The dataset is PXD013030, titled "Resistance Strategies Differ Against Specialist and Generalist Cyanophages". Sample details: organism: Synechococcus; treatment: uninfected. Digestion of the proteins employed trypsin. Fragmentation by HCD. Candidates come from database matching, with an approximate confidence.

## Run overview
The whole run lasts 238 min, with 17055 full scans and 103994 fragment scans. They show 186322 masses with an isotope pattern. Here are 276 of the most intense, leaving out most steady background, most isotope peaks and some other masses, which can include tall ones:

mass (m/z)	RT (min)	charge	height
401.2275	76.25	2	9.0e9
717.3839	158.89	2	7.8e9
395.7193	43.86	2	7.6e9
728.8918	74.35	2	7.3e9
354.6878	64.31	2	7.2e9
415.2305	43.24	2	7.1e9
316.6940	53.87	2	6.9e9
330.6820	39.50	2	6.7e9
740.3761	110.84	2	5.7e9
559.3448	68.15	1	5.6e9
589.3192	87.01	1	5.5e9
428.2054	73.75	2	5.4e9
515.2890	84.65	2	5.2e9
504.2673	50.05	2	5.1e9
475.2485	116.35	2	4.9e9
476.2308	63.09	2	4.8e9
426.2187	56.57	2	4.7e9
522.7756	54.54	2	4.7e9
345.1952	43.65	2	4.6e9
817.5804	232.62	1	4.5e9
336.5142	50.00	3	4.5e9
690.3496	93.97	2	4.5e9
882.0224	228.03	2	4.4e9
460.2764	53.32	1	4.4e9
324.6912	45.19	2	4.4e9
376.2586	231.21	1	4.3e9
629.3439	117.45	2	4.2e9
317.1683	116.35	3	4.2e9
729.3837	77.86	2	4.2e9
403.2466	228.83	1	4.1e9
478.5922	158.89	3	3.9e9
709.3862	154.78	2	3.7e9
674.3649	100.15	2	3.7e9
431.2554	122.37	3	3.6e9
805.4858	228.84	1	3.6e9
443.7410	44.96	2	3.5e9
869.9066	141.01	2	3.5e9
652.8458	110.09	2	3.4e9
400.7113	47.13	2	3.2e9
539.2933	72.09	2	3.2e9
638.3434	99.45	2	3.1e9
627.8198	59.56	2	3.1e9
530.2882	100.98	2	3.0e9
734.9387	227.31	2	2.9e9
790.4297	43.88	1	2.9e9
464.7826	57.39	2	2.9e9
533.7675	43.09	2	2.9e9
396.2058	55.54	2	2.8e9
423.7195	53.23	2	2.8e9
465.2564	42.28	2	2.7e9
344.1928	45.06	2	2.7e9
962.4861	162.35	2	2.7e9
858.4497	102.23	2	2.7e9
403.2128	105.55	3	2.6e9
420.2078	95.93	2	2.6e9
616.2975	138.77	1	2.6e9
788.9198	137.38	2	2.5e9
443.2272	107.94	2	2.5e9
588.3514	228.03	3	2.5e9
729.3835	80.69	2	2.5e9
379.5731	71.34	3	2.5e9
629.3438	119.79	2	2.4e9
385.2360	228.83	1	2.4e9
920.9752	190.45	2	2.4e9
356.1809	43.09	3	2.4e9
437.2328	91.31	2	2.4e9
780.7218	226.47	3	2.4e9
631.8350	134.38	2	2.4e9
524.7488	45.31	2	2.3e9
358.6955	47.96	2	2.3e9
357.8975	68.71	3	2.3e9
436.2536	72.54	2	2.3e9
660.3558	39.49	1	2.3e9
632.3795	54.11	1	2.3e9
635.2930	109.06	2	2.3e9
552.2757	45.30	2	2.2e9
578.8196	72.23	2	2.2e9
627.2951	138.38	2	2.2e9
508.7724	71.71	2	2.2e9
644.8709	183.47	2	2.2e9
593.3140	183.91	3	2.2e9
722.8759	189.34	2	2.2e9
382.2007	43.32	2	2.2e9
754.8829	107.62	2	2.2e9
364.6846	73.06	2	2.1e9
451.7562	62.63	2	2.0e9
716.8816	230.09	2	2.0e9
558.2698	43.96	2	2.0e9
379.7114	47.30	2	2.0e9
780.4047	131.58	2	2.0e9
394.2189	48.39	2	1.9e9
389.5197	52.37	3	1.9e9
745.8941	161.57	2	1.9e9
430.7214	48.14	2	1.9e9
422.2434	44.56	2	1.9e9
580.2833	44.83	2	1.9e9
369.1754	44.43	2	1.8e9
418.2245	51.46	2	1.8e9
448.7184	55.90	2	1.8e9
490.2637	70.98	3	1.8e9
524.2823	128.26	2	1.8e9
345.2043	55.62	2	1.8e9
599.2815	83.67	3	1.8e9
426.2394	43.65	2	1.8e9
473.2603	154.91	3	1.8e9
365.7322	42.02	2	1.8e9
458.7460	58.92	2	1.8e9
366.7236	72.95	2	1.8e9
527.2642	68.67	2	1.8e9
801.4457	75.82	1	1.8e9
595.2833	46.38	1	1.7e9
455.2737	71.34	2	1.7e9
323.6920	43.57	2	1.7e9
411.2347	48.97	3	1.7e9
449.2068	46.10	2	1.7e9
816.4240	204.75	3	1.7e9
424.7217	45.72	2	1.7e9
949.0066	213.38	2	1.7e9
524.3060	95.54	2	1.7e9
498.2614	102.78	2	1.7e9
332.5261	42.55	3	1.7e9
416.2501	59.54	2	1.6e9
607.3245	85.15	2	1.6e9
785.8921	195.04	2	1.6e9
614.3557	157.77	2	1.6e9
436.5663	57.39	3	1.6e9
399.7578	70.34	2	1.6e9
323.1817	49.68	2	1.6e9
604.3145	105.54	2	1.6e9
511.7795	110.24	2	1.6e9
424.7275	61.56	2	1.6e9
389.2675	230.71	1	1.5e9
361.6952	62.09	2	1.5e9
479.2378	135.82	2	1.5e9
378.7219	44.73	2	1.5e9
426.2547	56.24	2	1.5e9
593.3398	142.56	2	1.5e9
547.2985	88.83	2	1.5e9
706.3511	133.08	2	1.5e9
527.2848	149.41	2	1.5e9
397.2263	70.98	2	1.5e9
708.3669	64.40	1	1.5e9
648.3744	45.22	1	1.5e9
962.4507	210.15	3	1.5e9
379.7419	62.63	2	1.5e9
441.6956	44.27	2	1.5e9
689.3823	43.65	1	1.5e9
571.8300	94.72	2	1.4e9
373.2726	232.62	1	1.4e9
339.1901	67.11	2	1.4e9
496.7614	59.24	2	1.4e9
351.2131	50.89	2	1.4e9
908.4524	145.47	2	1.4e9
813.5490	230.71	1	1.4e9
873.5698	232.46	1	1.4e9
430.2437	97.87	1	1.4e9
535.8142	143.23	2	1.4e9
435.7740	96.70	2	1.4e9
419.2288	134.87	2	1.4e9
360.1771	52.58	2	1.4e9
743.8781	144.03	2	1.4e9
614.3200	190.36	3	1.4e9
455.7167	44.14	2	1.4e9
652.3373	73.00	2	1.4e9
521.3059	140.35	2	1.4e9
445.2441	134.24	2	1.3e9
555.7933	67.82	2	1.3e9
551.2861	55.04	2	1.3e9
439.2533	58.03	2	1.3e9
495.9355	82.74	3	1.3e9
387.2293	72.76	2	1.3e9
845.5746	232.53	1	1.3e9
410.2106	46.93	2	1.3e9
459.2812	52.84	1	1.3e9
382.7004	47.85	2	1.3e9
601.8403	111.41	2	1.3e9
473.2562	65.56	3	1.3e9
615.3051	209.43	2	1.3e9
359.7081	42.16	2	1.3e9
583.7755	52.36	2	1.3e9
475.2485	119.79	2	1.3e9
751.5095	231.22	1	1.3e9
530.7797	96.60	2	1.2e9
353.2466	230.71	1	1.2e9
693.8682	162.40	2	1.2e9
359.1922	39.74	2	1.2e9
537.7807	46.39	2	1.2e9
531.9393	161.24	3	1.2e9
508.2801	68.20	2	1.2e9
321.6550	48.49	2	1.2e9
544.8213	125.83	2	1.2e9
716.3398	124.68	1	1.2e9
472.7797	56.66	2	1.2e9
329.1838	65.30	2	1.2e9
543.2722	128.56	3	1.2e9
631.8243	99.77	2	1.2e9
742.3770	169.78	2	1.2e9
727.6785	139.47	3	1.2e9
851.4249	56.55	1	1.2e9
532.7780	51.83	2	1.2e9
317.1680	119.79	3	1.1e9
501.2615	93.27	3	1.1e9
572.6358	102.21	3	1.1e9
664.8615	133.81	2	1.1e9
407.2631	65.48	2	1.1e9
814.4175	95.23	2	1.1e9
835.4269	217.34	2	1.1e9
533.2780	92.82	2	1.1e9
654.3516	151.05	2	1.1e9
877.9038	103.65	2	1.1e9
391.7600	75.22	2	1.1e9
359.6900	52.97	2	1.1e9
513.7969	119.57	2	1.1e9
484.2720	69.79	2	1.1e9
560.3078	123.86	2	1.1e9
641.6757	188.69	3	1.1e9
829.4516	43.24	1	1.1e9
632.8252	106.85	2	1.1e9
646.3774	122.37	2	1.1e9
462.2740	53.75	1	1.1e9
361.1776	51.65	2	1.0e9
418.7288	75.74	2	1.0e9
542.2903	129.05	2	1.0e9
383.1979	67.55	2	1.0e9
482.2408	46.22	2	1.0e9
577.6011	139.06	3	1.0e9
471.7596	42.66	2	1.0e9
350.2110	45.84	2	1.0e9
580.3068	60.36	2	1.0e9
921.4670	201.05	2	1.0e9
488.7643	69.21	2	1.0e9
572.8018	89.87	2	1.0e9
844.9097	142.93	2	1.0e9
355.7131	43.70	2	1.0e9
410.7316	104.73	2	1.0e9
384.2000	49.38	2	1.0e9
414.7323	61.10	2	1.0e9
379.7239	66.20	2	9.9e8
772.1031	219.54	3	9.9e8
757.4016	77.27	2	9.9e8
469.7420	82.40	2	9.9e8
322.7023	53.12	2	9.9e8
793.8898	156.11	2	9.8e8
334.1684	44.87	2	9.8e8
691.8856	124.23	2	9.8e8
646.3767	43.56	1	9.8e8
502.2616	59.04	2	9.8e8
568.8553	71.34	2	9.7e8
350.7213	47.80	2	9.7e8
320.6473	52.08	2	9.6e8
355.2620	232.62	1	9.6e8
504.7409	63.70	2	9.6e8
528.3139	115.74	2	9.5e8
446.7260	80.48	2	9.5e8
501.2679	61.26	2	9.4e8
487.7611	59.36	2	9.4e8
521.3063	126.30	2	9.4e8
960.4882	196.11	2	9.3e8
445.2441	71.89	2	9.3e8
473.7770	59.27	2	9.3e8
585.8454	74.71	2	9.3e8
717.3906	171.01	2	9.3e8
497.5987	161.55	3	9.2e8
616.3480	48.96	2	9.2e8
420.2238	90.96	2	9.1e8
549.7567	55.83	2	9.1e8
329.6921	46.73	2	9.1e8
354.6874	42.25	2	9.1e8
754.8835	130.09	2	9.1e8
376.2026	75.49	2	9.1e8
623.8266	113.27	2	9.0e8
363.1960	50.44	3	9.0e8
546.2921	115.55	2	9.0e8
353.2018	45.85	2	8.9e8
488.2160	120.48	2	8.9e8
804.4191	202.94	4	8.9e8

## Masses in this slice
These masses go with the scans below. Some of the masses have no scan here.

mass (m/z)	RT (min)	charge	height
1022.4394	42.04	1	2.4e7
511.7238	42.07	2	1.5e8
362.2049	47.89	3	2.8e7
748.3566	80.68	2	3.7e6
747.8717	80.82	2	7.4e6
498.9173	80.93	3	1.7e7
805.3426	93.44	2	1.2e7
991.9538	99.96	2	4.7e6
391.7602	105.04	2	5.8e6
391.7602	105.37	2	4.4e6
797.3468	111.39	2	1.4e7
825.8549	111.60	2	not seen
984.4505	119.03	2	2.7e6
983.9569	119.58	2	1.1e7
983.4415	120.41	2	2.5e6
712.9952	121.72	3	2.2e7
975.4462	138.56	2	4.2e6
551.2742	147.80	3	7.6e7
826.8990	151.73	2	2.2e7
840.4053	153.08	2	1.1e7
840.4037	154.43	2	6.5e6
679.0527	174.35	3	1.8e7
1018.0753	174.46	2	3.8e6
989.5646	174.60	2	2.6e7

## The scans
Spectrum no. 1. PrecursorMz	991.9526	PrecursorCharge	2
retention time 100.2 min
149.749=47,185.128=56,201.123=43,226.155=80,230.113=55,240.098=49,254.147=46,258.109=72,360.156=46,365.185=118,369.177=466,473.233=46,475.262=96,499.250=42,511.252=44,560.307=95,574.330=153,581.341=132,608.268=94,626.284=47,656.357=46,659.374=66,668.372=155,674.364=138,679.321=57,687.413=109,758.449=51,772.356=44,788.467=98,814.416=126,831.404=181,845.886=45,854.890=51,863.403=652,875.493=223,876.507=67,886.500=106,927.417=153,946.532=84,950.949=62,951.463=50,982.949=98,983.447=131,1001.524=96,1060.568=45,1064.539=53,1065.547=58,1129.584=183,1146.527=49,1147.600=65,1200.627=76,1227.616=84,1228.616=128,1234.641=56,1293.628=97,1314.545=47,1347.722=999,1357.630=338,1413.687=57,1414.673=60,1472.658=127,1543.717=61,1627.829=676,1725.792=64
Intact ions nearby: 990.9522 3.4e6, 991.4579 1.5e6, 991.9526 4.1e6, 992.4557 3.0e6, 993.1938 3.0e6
Peaks accounted for:
mz,ion
365.185,y3
1146.527,y10
1357.630,y12
679.321,y12^2
1472.658,y13
1725.792,y16
863.403,y16^2
258.109,b2
511.252,b5
626.284,b6
1293.628,y12-64
831.404,y16-64^2
854.890,y16-17^2
240.098,b2-18
608.268,b6-18
230.113,a2
982.949,prec-18^2
983.447,prec-17^2
369.177,int(PGVD)
Suggested sequence: QEPGVDPNSTTETYVAM[Oxidation]K, 90%

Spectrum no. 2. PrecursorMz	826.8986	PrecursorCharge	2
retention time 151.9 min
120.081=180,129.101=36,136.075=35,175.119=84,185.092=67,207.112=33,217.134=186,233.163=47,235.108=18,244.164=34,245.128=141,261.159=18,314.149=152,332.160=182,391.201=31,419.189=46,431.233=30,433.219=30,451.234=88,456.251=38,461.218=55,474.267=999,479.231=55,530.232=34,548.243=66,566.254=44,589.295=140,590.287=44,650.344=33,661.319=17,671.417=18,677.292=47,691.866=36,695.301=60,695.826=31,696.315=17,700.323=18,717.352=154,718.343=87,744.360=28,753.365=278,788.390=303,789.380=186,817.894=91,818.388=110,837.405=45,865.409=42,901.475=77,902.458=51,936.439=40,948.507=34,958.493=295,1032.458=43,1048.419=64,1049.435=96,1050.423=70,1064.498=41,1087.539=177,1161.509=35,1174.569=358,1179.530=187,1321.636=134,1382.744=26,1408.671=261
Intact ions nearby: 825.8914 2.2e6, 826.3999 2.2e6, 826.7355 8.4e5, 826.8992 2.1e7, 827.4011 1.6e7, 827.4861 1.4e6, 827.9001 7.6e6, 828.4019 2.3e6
Peaks accounted for:
mz,ion
175.119,y1
474.267,y4
589.295,y5
717.352,y6
788.390,y7
901.475,y8
958.493,y9
1087.539,y10
1174.569,y11
1321.636,y12
661.319,y12^2
1408.671,y13
753.365,y14^2
245.128,b2
332.160,b3
479.231,b4
566.254,b5
695.301,b6
865.409,b8
936.439,b9
1064.498,b10
1179.530,b11
456.251,y4-18
700.323,y6-17
695.826,y13-18^2
744.360,y14-18^2
314.149,b3-18
461.218,b4-18
677.292,b6-18
1161.509,b11-18
217.134,a2
451.234,a4
817.894,prec-18^2
818.388,prec-17^2
185.092,int(PS)
207.112,int(SF-28)
235.108,int(SF)
419.189,int(PSFS)
120.081,imm F
Suggested sequence: FPSFSQ[Deamidated]GLAQDPTTR, 99%

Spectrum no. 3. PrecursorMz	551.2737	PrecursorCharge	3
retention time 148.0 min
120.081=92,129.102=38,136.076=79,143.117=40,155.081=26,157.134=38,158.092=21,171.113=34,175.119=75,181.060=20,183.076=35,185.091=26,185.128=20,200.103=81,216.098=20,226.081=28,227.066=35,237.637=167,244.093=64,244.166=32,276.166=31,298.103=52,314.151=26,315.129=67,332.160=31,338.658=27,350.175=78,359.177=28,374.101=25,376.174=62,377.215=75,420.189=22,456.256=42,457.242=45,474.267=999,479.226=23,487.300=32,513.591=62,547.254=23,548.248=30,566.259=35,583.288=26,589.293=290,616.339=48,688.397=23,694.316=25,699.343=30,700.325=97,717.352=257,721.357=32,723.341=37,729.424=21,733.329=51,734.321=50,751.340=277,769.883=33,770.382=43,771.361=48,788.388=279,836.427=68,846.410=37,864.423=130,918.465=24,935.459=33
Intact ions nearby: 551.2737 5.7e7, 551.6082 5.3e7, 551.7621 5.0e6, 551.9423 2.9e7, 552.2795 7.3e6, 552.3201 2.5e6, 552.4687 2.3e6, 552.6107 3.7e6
Compared with scan 2, this peptide measures about 0.98 Da lighter. Recurring here: scan 2's b3, b4, b5, y1, y4, y5, y6 and y7. Moved by the same mass: scan 2's b6 to 694.316, b8 to 864.423, b9 to 935.459.
Peaks accounted for:
mz,ion
175.119,y1
276.166,y2
377.215,y3
474.267,y4
237.637,y4^2
589.293,y5
717.352,y6
359.177,y6^2
788.388,y7
332.160,b3
479.226,b4
566.259,b5
694.316,b6
751.340,b7
864.423,b8
935.459,b9
158.092,y1-17
456.256,y4-18
457.242,y4-17
699.343,y6-18
700.325,y6-17
350.175,y6-18^2
770.382,y7-18
771.361,y7-17
314.151,b3-18
548.248,b5-18
733.329,b7-18
846.410,b8-18
723.341,a7
836.427,a8
143.117,int(GL-28)
157.134,int(LA-28)
171.113,int(GL)
185.091,int(PS)
185.128,int(LA)
200.103,int(AQ)
216.098,int(SQ)
244.093,int(QD)
315.129,int(AQD)
420.189,int(FSQG)
547.254,int(PSFSQ)
120.081,imm F
Suggested sequence: FPSFSQGLAQDPTTR, 98%

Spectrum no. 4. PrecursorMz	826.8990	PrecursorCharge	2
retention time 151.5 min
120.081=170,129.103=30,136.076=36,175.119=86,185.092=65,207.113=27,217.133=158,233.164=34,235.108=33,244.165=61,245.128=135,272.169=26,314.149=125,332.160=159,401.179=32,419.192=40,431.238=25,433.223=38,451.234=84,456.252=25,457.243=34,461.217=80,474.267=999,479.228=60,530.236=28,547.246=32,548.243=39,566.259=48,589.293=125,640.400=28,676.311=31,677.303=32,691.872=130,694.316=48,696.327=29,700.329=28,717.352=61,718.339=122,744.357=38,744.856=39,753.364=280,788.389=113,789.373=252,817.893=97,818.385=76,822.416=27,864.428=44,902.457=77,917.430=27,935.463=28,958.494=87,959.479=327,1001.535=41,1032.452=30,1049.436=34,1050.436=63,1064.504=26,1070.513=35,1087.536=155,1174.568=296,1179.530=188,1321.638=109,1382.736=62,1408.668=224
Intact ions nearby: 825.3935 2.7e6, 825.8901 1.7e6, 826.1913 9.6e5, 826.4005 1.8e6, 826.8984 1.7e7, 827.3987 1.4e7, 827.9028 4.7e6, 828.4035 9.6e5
The same precursor as scan 2 and at about the same time. A modification may sit on another residue here, which would move the fragments between the two sites. Recurring here: scan 2's y1, y4, y5, y10, y11, y12, y13 and y14^2.
Peaks accounted for:
mz,ion
175.119,y1
474.267,y4
589.293,y5
718.339,y6
789.373,y7
902.457,y8
959.479,y9
1087.536,y10
1174.568,y11
1321.638,y12
1408.668,y13
753.364,y14^2
245.128,b2
332.160,b3
479.228,b4
566.259,b5
694.316,b6
864.428,b8
935.463,b9
1064.504,b10
1179.530,b11
456.252,y4-18
457.243,y4-17
700.329,y6-18
1070.513,y10-17
696.327,y13-17^2
744.357,y14-18^2
744.856,y14-17^2
314.149,b3-18
461.217,b4-18
676.311,b6-18
217.133,a2
451.234,a4
817.893,prec-18^2
818.385,prec-17^2
185.092,int(PS)
207.113,int(SF-28)
235.108,int(SF)
419.192,int(PSFS)
120.081,imm F
Suggested sequence: FPSFSQGLAQ[Deamidated]DPTTR, 98%

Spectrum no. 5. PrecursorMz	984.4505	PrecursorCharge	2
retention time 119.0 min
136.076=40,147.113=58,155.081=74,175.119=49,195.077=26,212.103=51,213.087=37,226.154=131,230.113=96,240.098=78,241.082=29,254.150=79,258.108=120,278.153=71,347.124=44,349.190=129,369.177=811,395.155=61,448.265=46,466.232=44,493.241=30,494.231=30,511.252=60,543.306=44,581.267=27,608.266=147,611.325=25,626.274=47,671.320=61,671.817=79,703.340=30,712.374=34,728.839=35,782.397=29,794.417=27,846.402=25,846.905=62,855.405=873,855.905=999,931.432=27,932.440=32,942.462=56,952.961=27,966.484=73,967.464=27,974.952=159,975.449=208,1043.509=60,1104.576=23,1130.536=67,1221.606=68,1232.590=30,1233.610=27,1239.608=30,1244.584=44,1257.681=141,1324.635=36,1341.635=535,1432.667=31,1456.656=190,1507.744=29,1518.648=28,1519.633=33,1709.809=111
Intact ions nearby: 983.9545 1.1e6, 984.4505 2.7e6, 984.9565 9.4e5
Peaks accounted for:
mz,ion
147.113,y1
278.153,y2
349.190,y3
448.265,y4
611.325,y5
712.374,y6
942.462,y8
1043.509,y9
1130.536,y10
1244.584,y11
1341.635,y12
671.320,y12^2
1456.656,y13
728.839,y13^2
1709.809,y16
855.405,y16^2
258.108,b2
511.252,b5
626.274,b6
846.402,y16-18^2
846.905,y16-17^2
240.098,b2-18
241.082,b2-17
395.155,b4-17
493.241,b5-18
494.231,b5-17
608.266,b6-18
230.113,a2
974.952,prec-18^2
975.449,prec-17^2
155.081,int(PG)
212.103,int(PN)
213.087,int(DP)
254.150,int(PGV)
369.177,int(PGVD)
466.232,int(PGVDP)
136.076,imm Y
671.817,y12^2 iso1
855.905,y16^2 iso1
Suggested sequence: QEPGVDPNSTTETYVAMK with an M+1 precursor, 90%

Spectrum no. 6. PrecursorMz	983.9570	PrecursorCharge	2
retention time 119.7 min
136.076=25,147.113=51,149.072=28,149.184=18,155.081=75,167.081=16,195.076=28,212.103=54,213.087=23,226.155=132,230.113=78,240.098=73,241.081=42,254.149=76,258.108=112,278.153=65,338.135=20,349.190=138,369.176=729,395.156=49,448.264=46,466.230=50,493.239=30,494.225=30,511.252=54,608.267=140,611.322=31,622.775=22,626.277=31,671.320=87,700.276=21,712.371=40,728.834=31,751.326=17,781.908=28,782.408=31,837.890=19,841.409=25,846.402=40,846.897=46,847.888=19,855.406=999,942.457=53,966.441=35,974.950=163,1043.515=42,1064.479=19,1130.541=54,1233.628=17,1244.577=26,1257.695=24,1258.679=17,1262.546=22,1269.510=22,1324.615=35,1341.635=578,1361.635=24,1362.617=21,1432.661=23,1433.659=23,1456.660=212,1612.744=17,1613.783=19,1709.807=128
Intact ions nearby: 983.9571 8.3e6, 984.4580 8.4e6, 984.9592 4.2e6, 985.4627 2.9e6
Against scan 1, the neutral mass is about 15.99 Da lighter. Recurring here: scan 1's b2, b5 and b6. Shifted by that mass, divided by the ion's charge: that scan's y3 to 349.190, y10 to 1130.541, y12 to 1341.635, y12^2 to 671.320, y13 to 1456.660.
Peaks accounted for:
mz,ion
147.113,y1
278.153,y2
349.190,y3
611.322,y5
712.371,y6
841.409,y7
942.457,y8
1043.515,y9
1130.541,y10
1244.577,y11
1341.635,y12
671.320,y12^2
1456.660,y13
728.834,y13^2
1612.744,y15
1709.807,y16
855.406,y16^2
258.108,b2
511.252,b5
626.277,b6
1324.615,y12-17
846.402,y16-18^2
846.897,y16-17^2
240.098,b2-18
241.081,b2-17
338.135,b3-17
395.156,b4-17
493.239,b5-18
494.225,b5-17
608.267,b6-18
230.113,a2
974.950,prec-18^2
155.081,int(PG)
212.103,int(PN)
213.087,int(DP)
254.149,int(PGV)
369.176,int(PGVD)
466.230,int(PGVDP)
136.076,imm Y
Suggested sequence: QEPGVDPNSTTETYVAMK, 99%

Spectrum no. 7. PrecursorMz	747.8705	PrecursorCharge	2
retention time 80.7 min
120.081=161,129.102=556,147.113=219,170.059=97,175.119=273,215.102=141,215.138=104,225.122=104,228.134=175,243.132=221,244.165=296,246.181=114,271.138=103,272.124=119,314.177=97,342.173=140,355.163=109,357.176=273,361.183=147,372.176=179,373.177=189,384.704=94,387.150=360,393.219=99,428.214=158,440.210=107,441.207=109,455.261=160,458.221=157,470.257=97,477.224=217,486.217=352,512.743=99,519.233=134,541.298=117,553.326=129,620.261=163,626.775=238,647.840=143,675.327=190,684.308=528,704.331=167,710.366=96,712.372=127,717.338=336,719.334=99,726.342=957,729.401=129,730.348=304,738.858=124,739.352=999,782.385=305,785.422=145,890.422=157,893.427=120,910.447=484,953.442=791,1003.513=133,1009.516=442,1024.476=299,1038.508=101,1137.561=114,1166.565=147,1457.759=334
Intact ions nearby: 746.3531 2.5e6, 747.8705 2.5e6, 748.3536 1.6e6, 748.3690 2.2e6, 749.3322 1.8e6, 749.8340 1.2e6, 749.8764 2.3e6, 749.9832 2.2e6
Peaks accounted for:
mz,ion
175.119,y1
553.326,y5
782.385,y7
910.447,y8
1009.516,y9
272.124,b3
387.150,b4
486.217,b5
893.427,y8-17
458.221,a5
738.858,prec-18^2
739.352,prec-17^2
Suggested sequence: GDVDVVQNDGHALR, 95%
Probably co-isolated: AGVEIAPHVGSDGER/2 at m/z 747.37, with b3 228.134, b4 357.176, y3 361.183, b5 470.257, b6 541.298, y6 620.261, y7 719.334, y9 953.442, y10 1024.476, y11 1137.561

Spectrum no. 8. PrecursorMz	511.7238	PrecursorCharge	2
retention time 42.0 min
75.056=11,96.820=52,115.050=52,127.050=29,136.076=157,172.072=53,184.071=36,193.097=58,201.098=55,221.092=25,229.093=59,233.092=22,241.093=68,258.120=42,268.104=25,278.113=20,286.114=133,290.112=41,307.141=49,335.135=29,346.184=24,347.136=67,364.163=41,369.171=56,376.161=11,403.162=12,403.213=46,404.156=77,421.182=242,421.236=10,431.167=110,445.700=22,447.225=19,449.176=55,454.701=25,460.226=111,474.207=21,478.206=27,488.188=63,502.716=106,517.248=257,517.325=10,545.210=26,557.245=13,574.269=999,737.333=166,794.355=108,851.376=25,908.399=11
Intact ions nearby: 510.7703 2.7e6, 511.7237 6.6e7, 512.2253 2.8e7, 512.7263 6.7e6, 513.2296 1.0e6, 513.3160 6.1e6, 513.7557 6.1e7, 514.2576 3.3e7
Peaks accounted for:
mz,ion
346.184,y4
460.226,y6
517.248,y7
574.269,y8
737.333,y9
369.171,y9^2
794.355,y10
851.376,y11
908.399,y12
454.701,y12^2
115.050,b2
172.072,b3
229.093,b4
286.114,b5
449.176,b6
557.245,y8-17
268.104,b5-18
431.167,b6-18
488.188,b7-18
545.210,b8-18
201.098,a4
258.120,a5
421.182,a6
502.716,prec-18^2
193.097,int(GY-28)
221.092,int(GY)
278.113,int(GGY)
335.135,int(GGGY)
136.076,imm Y
Suggested sequence: GGGGGYGGGGGGGR, 99%

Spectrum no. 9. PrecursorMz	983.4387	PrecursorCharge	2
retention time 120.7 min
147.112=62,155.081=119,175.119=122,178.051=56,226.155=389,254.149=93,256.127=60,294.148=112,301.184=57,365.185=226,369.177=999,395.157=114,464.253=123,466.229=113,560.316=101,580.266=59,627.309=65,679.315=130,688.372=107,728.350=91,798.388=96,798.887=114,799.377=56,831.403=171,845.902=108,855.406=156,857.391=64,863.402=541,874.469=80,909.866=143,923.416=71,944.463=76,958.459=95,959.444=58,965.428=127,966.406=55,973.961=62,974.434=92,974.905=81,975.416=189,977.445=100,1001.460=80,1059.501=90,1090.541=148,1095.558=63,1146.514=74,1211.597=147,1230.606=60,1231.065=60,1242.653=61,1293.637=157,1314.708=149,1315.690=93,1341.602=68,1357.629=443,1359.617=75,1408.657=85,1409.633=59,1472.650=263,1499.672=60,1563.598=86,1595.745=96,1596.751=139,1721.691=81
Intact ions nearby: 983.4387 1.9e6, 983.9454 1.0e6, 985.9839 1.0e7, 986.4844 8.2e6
Compared with scan 1, this peptide measures about 17.03 Da lighter. The peaks in common include that scan's y3, y10, y12, y12^2, y13 and y16^2.
Peaks accounted for:
mz,ion
147.112,y1
294.148,y2
365.185,y3
464.253,y4
627.309,y5
857.391,y7
958.459,y8
1059.501,y9
1146.514,y10
1357.629,y12
679.315,y12^2
1472.650,y13
863.402,y16^2
395.157,b4
301.184,y3-64
1293.637,y12-64
1408.657,y13-64
831.403,y16-64^2
974.434,prec-18^2
254.149,int(PGV)
369.177,int(PGVD)
466.229,int(PGVDP)
Suggested sequence: [Gln->pyro-Glu]-QEPGVDPNSTTETYVAM[Oxidation]K, 99%

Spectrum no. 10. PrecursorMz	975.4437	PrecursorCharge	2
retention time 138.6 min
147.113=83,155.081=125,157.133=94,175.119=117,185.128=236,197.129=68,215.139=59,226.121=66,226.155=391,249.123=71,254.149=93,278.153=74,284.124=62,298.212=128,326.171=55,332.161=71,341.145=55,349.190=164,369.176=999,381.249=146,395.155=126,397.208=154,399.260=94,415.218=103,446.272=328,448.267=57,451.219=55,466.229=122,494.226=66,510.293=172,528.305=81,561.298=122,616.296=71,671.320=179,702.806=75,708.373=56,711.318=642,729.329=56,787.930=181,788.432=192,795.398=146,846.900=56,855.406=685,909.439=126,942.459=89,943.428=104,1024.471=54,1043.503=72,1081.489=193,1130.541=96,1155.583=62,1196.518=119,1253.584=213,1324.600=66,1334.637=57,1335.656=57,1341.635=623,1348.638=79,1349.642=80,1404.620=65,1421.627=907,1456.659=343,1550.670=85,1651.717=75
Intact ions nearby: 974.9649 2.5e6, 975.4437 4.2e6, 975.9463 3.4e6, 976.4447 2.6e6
Compared with scan 9, this peptide measures about 15.99 Da lighter. Shared peaks include that scan's b4 and y1. Shifted by that mass: that scan's y2 to 278.153, y3 to 349.190, y8 to 942.459, y9 to 1043.503, y10 to 1130.541.
Peaks accounted for:
mz,ion
147.113,y1
278.153,y2
349.190,y3
942.459,y8
1043.503,y9
1130.541,y10
1341.635,y12
671.320,y12^2
1456.659,y13
855.406,y16^2
395.155,b4
494.226,b5
332.161,y3-17
1324.600,y12-17
466.229,a5
254.149,int(PGV)
284.124,int(EPG)
369.176,int(PGVD)
Suggested sequence: [Gln->pyro-Glu]-QEPGVDPNSTTETYVAMK, 99%

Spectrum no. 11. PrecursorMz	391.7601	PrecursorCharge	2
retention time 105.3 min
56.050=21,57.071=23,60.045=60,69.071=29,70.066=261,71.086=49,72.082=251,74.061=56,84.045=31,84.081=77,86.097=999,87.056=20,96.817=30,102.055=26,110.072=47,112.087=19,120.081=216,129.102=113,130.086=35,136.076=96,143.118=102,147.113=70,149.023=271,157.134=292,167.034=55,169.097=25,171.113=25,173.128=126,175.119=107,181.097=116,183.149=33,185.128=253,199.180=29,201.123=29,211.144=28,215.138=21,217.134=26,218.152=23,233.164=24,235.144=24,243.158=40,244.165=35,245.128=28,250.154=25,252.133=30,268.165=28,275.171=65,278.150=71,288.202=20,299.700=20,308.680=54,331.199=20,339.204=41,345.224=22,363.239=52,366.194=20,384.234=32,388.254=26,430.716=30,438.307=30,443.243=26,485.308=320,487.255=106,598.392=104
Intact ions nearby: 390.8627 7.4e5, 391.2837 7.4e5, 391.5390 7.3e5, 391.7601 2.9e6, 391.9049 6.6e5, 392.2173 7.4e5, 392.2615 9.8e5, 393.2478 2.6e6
Peaks accounted for:
mz,ion
147.113,y1
218.152,y2
275.171,y3
388.254,y4
485.308,y5
243.158,y5^2
598.392,y6
299.700,y6^2
185.128,b2
129.102,y1-18
130.086,y1-17
201.123,y2-17
157.134,a2
143.118,int(LG-28)
171.113,int(LG)
183.149,int(IP-28)
211.144,int(IP)
268.165,int(PLG)
339.204,int(PLGA)
70.066,imm P
84.081,imm K-17
86.097,imm L/I
Suggested sequence: ALIPLGAK, 99%

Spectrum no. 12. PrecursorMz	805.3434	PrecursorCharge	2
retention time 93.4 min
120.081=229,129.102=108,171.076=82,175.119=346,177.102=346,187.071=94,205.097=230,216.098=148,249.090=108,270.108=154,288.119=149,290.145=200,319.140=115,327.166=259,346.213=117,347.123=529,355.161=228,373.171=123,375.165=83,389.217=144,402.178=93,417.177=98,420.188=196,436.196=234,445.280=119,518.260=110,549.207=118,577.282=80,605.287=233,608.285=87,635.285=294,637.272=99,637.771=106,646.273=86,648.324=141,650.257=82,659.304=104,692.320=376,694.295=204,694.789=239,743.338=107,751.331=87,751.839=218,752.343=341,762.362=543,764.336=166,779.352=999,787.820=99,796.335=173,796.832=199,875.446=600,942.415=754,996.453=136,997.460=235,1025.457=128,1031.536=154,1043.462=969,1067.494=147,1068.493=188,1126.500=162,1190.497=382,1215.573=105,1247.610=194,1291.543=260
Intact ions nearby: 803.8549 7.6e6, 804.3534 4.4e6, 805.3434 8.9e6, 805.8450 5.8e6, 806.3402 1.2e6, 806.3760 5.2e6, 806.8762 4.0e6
Peaks accounted for:
mz,ion
175.119,y1
290.145,y2
389.217,y3
518.260,y4
605.287,y5
692.320,y6
779.352,y7
942.415,y8
1043.462,y9
1190.497,y10
1291.543,y11
646.273,y11^2
205.097,b2
319.140,b3
420.188,b4
1025.457,y9-18
1126.500,y10-64
637.272,y11-18^2
694.295,y12-18^2
694.789,y12-17^2
402.178,b4-18
549.207,b5-18
650.257,b6-18
177.102,a2
796.335,prec-18^2
796.832,prec-17^2
216.098,int(NT)
249.090,int(TM[Oxidation])
120.081,imm F
637.771,y11-18^2 iso1
Suggested sequence: GFNTM[Oxidation]TYSSSEVDR, 99%

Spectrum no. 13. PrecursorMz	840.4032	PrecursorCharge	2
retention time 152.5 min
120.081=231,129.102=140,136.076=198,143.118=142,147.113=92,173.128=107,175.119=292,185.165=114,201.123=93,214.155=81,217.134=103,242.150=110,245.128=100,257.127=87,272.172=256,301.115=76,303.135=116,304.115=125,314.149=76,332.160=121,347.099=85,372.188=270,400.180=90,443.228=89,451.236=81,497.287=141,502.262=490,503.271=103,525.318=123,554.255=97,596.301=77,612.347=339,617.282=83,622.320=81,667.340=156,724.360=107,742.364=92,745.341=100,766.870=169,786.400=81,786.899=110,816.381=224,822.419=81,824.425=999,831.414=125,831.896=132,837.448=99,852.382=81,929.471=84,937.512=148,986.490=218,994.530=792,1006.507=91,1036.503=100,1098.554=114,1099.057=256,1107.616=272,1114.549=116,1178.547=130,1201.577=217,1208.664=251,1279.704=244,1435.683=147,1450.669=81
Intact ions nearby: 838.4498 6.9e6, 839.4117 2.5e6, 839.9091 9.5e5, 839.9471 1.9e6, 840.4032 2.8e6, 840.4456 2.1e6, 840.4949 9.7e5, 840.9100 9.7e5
Peaks accounted for:
mz,ion
175.119,y1
502.262,y4
745.341,y6
816.381,y7
929.471,y8
986.490,y9
1114.549,y10
1201.577,y11
1435.683,y13
766.870,y14^2
245.128,b2
332.160,b3
1178.547,b11
400.180,y7-17^2
314.149,b3-18
217.134,a2
831.896,prec-17^2
242.150,int(GLA)
120.081,imm F
Suggested sequence: FPSFSQGLAQDPT[Formyl]TR, 45% / FPSFSQGLAQDPTT[Formyl]R, 45%

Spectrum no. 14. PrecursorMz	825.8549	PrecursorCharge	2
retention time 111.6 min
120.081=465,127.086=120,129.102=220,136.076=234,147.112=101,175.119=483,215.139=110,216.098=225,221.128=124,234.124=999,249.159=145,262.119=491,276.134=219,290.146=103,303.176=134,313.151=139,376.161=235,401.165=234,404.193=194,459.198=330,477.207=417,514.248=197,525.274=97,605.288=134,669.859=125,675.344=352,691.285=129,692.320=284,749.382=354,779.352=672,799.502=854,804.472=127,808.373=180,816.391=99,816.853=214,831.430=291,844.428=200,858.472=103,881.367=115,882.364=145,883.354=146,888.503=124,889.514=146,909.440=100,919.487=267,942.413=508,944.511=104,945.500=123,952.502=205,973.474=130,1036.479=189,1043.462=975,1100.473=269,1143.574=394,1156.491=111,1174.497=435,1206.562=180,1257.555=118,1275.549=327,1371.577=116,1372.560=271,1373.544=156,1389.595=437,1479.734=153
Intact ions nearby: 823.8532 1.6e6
Compared with scan 12, the neutral mass is about 41.02 Da heavier. Recurring here: scan 12's y1, y2, y5, y6, y7, y8 and y9.
Peaks accounted for:
mz,ion
175.119,y1
290.146,y2
605.288,y5
692.320,y6
779.352,y7
942.413,y8
1043.462,y9
1174.497,y10
1275.549,y11
1389.595,y12
262.119,b2
376.161,b3
477.207,b4
1156.491,y10-18
1371.577,y12-18
1372.560,y12-17
459.198,b4-18
691.285,b6-18
234.124,a2
816.853,prec-18^2
216.098,int(NT)
120.081,imm F
136.076,imm Y
Suggested sequence: [Carbamidomethyl]-GFNTMTYSSSEVDR, 65%

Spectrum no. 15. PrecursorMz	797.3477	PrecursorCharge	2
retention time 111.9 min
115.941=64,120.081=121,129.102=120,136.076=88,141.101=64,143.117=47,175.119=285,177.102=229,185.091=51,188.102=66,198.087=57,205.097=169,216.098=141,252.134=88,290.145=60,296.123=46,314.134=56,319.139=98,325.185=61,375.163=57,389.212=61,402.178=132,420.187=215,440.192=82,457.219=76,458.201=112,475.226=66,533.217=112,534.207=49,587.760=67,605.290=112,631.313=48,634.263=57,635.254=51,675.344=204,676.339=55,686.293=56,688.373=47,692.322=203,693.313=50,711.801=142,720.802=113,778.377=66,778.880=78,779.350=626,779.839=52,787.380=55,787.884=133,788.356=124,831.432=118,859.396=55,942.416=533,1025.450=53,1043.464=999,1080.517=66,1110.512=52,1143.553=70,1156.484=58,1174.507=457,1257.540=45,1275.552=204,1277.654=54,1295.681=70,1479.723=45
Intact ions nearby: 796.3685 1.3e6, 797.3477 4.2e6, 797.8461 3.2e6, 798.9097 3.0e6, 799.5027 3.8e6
Compared with scan 12, this peptide measures about 15.99 Da lighter. Shared peaks include that scan's y1, y2, y3, y5, y6, y7, y8 and y9. Shifted by that mass: that scan's y10 to 1174.507, y11 to 1275.552.
Peaks accounted for:
mz,ion
175.119,y1
290.145,y2
389.212,y3
605.290,y5
692.322,y6
779.350,y7
942.416,y8
1043.464,y9
1174.507,y10
587.760,y10^2
1275.552,y11
205.097,b2
319.139,b3
420.187,b4
1025.450,y9-18
1156.484,y10-18
1257.540,y11-18
686.293,y12-18^2
402.178,b4-18
533.217,b5-18
534.207,b5-17
634.263,b6-18
635.254,b6-17
177.102,a2
188.102,int(NT-28)
198.087,int(NT-18)
216.098,int(NT)
120.081,imm F
136.076,imm Y
Suggested sequence: GFNTMTYSSSEVDR, 99%

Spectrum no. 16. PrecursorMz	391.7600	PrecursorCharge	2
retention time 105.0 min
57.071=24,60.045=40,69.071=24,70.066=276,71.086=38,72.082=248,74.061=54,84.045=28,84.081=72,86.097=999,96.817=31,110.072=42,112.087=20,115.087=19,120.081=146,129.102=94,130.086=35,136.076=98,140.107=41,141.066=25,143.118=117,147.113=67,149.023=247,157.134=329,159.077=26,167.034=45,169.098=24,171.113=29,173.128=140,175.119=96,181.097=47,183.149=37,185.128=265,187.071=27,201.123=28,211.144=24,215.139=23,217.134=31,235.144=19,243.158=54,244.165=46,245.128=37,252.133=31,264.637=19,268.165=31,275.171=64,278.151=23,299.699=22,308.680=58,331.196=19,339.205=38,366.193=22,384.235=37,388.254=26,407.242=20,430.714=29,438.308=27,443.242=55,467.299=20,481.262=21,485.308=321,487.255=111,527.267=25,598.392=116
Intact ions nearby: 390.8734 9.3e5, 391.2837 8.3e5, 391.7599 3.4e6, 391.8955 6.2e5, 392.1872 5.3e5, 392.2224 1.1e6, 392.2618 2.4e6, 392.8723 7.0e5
The same precursor as scan 11 and at about the same time. Recurring here: that scan's b2, y1, y3, y4, y5, y5^2, y6 and y6^2.
Peaks accounted for:
mz,ion
147.113,y1
275.171,y3
388.254,y4
485.308,y5
243.158,y5^2
598.392,y6
299.699,y6^2
185.128,b2
129.102,y1-18
130.086,y1-17
201.123,y2-17
157.134,a2
143.118,int(LG-28)
171.113,int(LG)
183.149,int(IP-28)
211.144,int(IP)
268.165,int(PLG)
339.205,int(PLGA)
70.066,imm P
84.081,imm K-17
86.097,imm L/I
Suggested sequence: ALIPLGAK, 99%

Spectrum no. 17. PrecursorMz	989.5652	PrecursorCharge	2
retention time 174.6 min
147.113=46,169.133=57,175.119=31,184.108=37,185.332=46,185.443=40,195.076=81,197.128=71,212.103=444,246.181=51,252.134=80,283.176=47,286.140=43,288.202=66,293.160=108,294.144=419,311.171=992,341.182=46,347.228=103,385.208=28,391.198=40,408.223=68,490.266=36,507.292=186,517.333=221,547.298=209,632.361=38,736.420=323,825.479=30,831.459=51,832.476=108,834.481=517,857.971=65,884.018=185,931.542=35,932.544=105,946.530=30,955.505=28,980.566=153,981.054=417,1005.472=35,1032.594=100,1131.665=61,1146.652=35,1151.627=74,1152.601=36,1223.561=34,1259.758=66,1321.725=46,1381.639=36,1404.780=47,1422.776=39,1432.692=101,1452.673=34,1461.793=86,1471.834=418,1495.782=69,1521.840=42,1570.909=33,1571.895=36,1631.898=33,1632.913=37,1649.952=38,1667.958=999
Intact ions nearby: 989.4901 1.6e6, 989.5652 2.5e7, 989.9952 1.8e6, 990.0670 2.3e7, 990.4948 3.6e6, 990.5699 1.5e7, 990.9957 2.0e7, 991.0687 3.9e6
Peaks accounted for:
mz,ion
147.113,y1
246.181,y2
347.228,y3
517.333,y5
632.361,y6
832.476,y8
931.542,y9
1032.594,y10
1131.665,y11
1259.758,y12
1471.834,y14
736.420,y14^2
1570.909,y15
1667.958,y16
834.481,y16^2
884.018,y17^2
932.544,y18^2
212.103,b2
311.171,b3
408.223,b4
507.292,b5
946.530,b9
1146.652,b11
1461.793,b14
1631.898,b16
1649.952,y16-18
825.479,y16-18^2
195.076,b2-17
293.160,b3-18
294.144,b3-17
391.198,b4-17
490.266,b5-17
857.971,b17-18^2
184.108,a2
283.176,a3
980.566,prec-18^2
981.054,prec-17^2
169.133,int(PV-28)
197.128,int(PV)
286.140,int(LDG)
341.182,int(PDK)
1632.913,b16 iso1
Suggested sequence: NPVPVPDKVTVSLDGLTVK, 99%

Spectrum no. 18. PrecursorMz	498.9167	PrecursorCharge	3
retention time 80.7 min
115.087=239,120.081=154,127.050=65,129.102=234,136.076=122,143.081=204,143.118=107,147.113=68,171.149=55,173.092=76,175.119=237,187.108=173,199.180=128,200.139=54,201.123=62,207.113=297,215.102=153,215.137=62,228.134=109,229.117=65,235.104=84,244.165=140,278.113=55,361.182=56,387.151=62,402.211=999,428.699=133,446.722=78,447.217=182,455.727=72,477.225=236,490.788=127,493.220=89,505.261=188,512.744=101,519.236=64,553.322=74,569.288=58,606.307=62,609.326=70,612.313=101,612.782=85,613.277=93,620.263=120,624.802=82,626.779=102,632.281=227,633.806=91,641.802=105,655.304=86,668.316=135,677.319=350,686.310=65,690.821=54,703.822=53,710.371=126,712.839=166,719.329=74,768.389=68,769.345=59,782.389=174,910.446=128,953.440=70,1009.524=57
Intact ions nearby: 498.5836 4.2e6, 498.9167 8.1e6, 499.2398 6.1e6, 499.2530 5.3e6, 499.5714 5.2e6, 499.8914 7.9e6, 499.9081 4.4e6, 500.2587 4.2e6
The same neutral mass as scan 7, at another charge and at about the same time. The peaks in common include scan 7's b4, y1, y5, y7, y8 and y9.
Peaks accounted for:
mz,ion
175.119,y1
553.322,y5
782.389,y7
910.446,y8
455.727,y8^2
1009.524,y9
505.261,y9^2
612.313,y11^2
387.151,b4
446.722,y8-18^2
447.217,y8-17^2
Suggested sequence: GDVDVVQNDGHALR, 90%
Probably co-isolated: AGVEIAPHVGSDGER/3 at m/z 498.58, with b3 228.134, y3 361.182, y6 620.263, y7 719.329, y9 953.440

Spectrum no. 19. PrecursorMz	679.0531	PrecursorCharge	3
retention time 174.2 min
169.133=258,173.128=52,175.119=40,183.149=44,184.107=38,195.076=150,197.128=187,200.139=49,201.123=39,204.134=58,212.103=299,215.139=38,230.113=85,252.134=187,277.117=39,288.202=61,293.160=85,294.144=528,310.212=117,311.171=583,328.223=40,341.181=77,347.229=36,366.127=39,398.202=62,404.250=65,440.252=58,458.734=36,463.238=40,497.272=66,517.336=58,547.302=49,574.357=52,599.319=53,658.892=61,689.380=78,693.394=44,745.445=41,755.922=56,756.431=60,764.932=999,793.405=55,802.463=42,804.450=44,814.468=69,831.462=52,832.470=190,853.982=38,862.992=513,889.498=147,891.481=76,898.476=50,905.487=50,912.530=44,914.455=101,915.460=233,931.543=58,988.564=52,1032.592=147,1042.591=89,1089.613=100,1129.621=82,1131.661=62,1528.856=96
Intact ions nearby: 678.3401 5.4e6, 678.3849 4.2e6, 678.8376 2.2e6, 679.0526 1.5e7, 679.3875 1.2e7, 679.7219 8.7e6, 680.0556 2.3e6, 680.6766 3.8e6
Peaks accounted for: none made
Suggested sequence: no reliable match

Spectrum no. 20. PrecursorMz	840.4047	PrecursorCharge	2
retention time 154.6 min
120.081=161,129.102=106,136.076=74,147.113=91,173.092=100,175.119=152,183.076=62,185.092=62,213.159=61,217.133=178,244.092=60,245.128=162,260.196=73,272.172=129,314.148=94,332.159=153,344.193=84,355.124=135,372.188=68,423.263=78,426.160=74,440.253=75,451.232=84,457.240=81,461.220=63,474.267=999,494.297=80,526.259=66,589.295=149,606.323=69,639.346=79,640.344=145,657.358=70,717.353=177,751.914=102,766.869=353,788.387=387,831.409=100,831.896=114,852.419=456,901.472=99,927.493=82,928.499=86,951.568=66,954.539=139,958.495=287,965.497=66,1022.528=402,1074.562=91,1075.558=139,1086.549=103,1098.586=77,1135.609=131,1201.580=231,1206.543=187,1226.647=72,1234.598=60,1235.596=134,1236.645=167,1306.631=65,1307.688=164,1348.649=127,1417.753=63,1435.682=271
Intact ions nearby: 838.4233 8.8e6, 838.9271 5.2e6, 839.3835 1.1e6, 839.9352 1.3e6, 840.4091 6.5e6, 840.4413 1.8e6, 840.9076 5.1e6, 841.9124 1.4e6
Compared with scan 3, this peptide measures about 28.00 Da heavier. Shared peaks include scan 3's b3, y1, y4, y5, y6 and y7.
Peaks accounted for:
mz,ion
175.119,y1
474.267,y4
589.295,y5
717.353,y6
788.387,y7
901.472,y8
958.495,y9
1086.549,y10
1201.580,y11
1348.649,y12
1435.682,y13
766.869,y14^2
245.128,b2
332.159,b3
1206.543,b11
457.240,y4-17
314.148,b3-18
461.220,b4-18
217.133,a2
831.896,prec-17^2
185.092,int(PS)
244.092,int(S[Formyl]Q)
120.081,imm F
Suggested sequence: FPSFS[Formyl]QGLAQDPTTR, 90%

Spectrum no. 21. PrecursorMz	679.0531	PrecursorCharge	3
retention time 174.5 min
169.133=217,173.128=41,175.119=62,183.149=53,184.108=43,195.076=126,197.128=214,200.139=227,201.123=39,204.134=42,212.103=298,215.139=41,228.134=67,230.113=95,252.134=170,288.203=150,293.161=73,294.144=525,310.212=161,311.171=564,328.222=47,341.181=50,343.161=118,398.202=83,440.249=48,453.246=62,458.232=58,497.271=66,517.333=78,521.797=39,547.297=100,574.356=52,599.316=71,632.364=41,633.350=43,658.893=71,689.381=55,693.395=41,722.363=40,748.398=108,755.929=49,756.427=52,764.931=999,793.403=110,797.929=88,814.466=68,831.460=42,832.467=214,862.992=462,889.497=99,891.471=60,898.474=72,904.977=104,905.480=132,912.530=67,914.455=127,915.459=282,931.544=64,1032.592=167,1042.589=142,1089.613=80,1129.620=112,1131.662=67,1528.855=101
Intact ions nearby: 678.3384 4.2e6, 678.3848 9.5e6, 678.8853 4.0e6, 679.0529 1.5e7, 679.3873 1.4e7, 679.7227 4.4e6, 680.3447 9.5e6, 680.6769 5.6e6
Peaks accounted for: none made
Suggested sequence: no reliable match

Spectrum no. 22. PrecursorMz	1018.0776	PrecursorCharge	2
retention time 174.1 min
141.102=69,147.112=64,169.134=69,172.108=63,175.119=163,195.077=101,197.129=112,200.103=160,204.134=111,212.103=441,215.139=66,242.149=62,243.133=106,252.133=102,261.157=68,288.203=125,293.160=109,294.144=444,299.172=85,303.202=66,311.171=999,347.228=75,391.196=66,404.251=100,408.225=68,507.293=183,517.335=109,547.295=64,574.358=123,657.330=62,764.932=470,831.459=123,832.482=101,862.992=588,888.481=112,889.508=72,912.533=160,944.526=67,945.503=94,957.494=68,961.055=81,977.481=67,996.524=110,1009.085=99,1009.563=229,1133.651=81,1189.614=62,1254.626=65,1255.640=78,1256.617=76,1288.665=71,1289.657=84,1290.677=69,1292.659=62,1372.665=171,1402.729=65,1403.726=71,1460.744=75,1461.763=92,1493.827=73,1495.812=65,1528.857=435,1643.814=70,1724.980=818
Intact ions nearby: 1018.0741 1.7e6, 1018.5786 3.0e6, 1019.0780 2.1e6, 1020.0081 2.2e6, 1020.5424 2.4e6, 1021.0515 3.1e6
Peaks accounted for: none made
Suggested sequence: unidentified

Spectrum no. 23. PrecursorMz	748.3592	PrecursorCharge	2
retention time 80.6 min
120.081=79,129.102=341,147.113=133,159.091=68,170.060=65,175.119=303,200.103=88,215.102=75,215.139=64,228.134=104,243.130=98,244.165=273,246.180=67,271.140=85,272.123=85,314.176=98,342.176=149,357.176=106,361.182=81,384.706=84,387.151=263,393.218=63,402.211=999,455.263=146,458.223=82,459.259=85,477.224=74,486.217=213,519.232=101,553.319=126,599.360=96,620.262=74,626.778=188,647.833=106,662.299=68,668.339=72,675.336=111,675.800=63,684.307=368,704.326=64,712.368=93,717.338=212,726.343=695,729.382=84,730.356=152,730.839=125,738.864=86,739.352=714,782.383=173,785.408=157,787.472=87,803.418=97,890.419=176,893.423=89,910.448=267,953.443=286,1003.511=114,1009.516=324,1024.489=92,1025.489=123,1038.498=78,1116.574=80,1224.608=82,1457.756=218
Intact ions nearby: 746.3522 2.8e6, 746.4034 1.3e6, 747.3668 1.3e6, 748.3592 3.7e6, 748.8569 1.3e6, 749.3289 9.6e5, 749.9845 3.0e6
Peaks accounted for:
mz,ion
175.119,y1
553.319,y5
668.339,y6
782.383,y7
910.448,y8
1009.516,y9
272.123,b3
387.151,b4
486.217,b5
893.423,y8-17
458.223,a5
738.864,prec-18^2
739.352,prec-17^2
342.176,int(VQN)
Suggested sequence: GDVDVVQNDGHALR with an M+1 precursor, 80%

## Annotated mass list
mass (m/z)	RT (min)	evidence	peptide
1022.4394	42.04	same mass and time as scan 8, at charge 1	GGGGGYGGGGGGGR
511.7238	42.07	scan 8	GGGGGYGGGGGGGR
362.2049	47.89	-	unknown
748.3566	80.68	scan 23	GDVDVVQNDGHALR with an M+1 precursor (uncertain)
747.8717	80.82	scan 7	GDVDVVQNDGHALR
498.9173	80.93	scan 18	GDVDVVQNDGHALR
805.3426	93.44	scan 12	GFNTM[Oxidation]TYSSSEVDR
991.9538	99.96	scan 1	QEPGVDPNSTTETYVAM[Oxidation]K
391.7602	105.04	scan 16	ALIPLGAK
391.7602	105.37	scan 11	ALIPLGAK
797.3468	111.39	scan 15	GFNTMTYSSSEVDR
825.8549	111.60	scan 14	[Carbamidomethyl]-GFNTMTYSSSEVDR (uncertain)
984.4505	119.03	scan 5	QEPGVDPNSTTETYVAMK with an M+1 precursor
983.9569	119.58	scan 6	QEPGVDPNSTTETYVAMK
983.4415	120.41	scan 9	[Gln->pyro-Glu]-QEPGVDPNSTTETYVAM[Oxidation]K
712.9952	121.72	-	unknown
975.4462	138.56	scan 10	[Gln->pyro-Glu]-QEPGVDPNSTTETYVAMK
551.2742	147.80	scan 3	FPSFSQGLAQDPTTR
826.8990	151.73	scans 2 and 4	FPSFSQ[Deamidated]GLAQDPTTR
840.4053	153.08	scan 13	FPSFSQGLAQDPT[Formyl]TR (site uncertain)
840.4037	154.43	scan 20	FPSFS[Formyl]QGLAQDPTTR
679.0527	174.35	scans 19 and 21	unknown
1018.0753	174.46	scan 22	unknown
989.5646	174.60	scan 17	NPVPVPDKVTVSLDGLTVK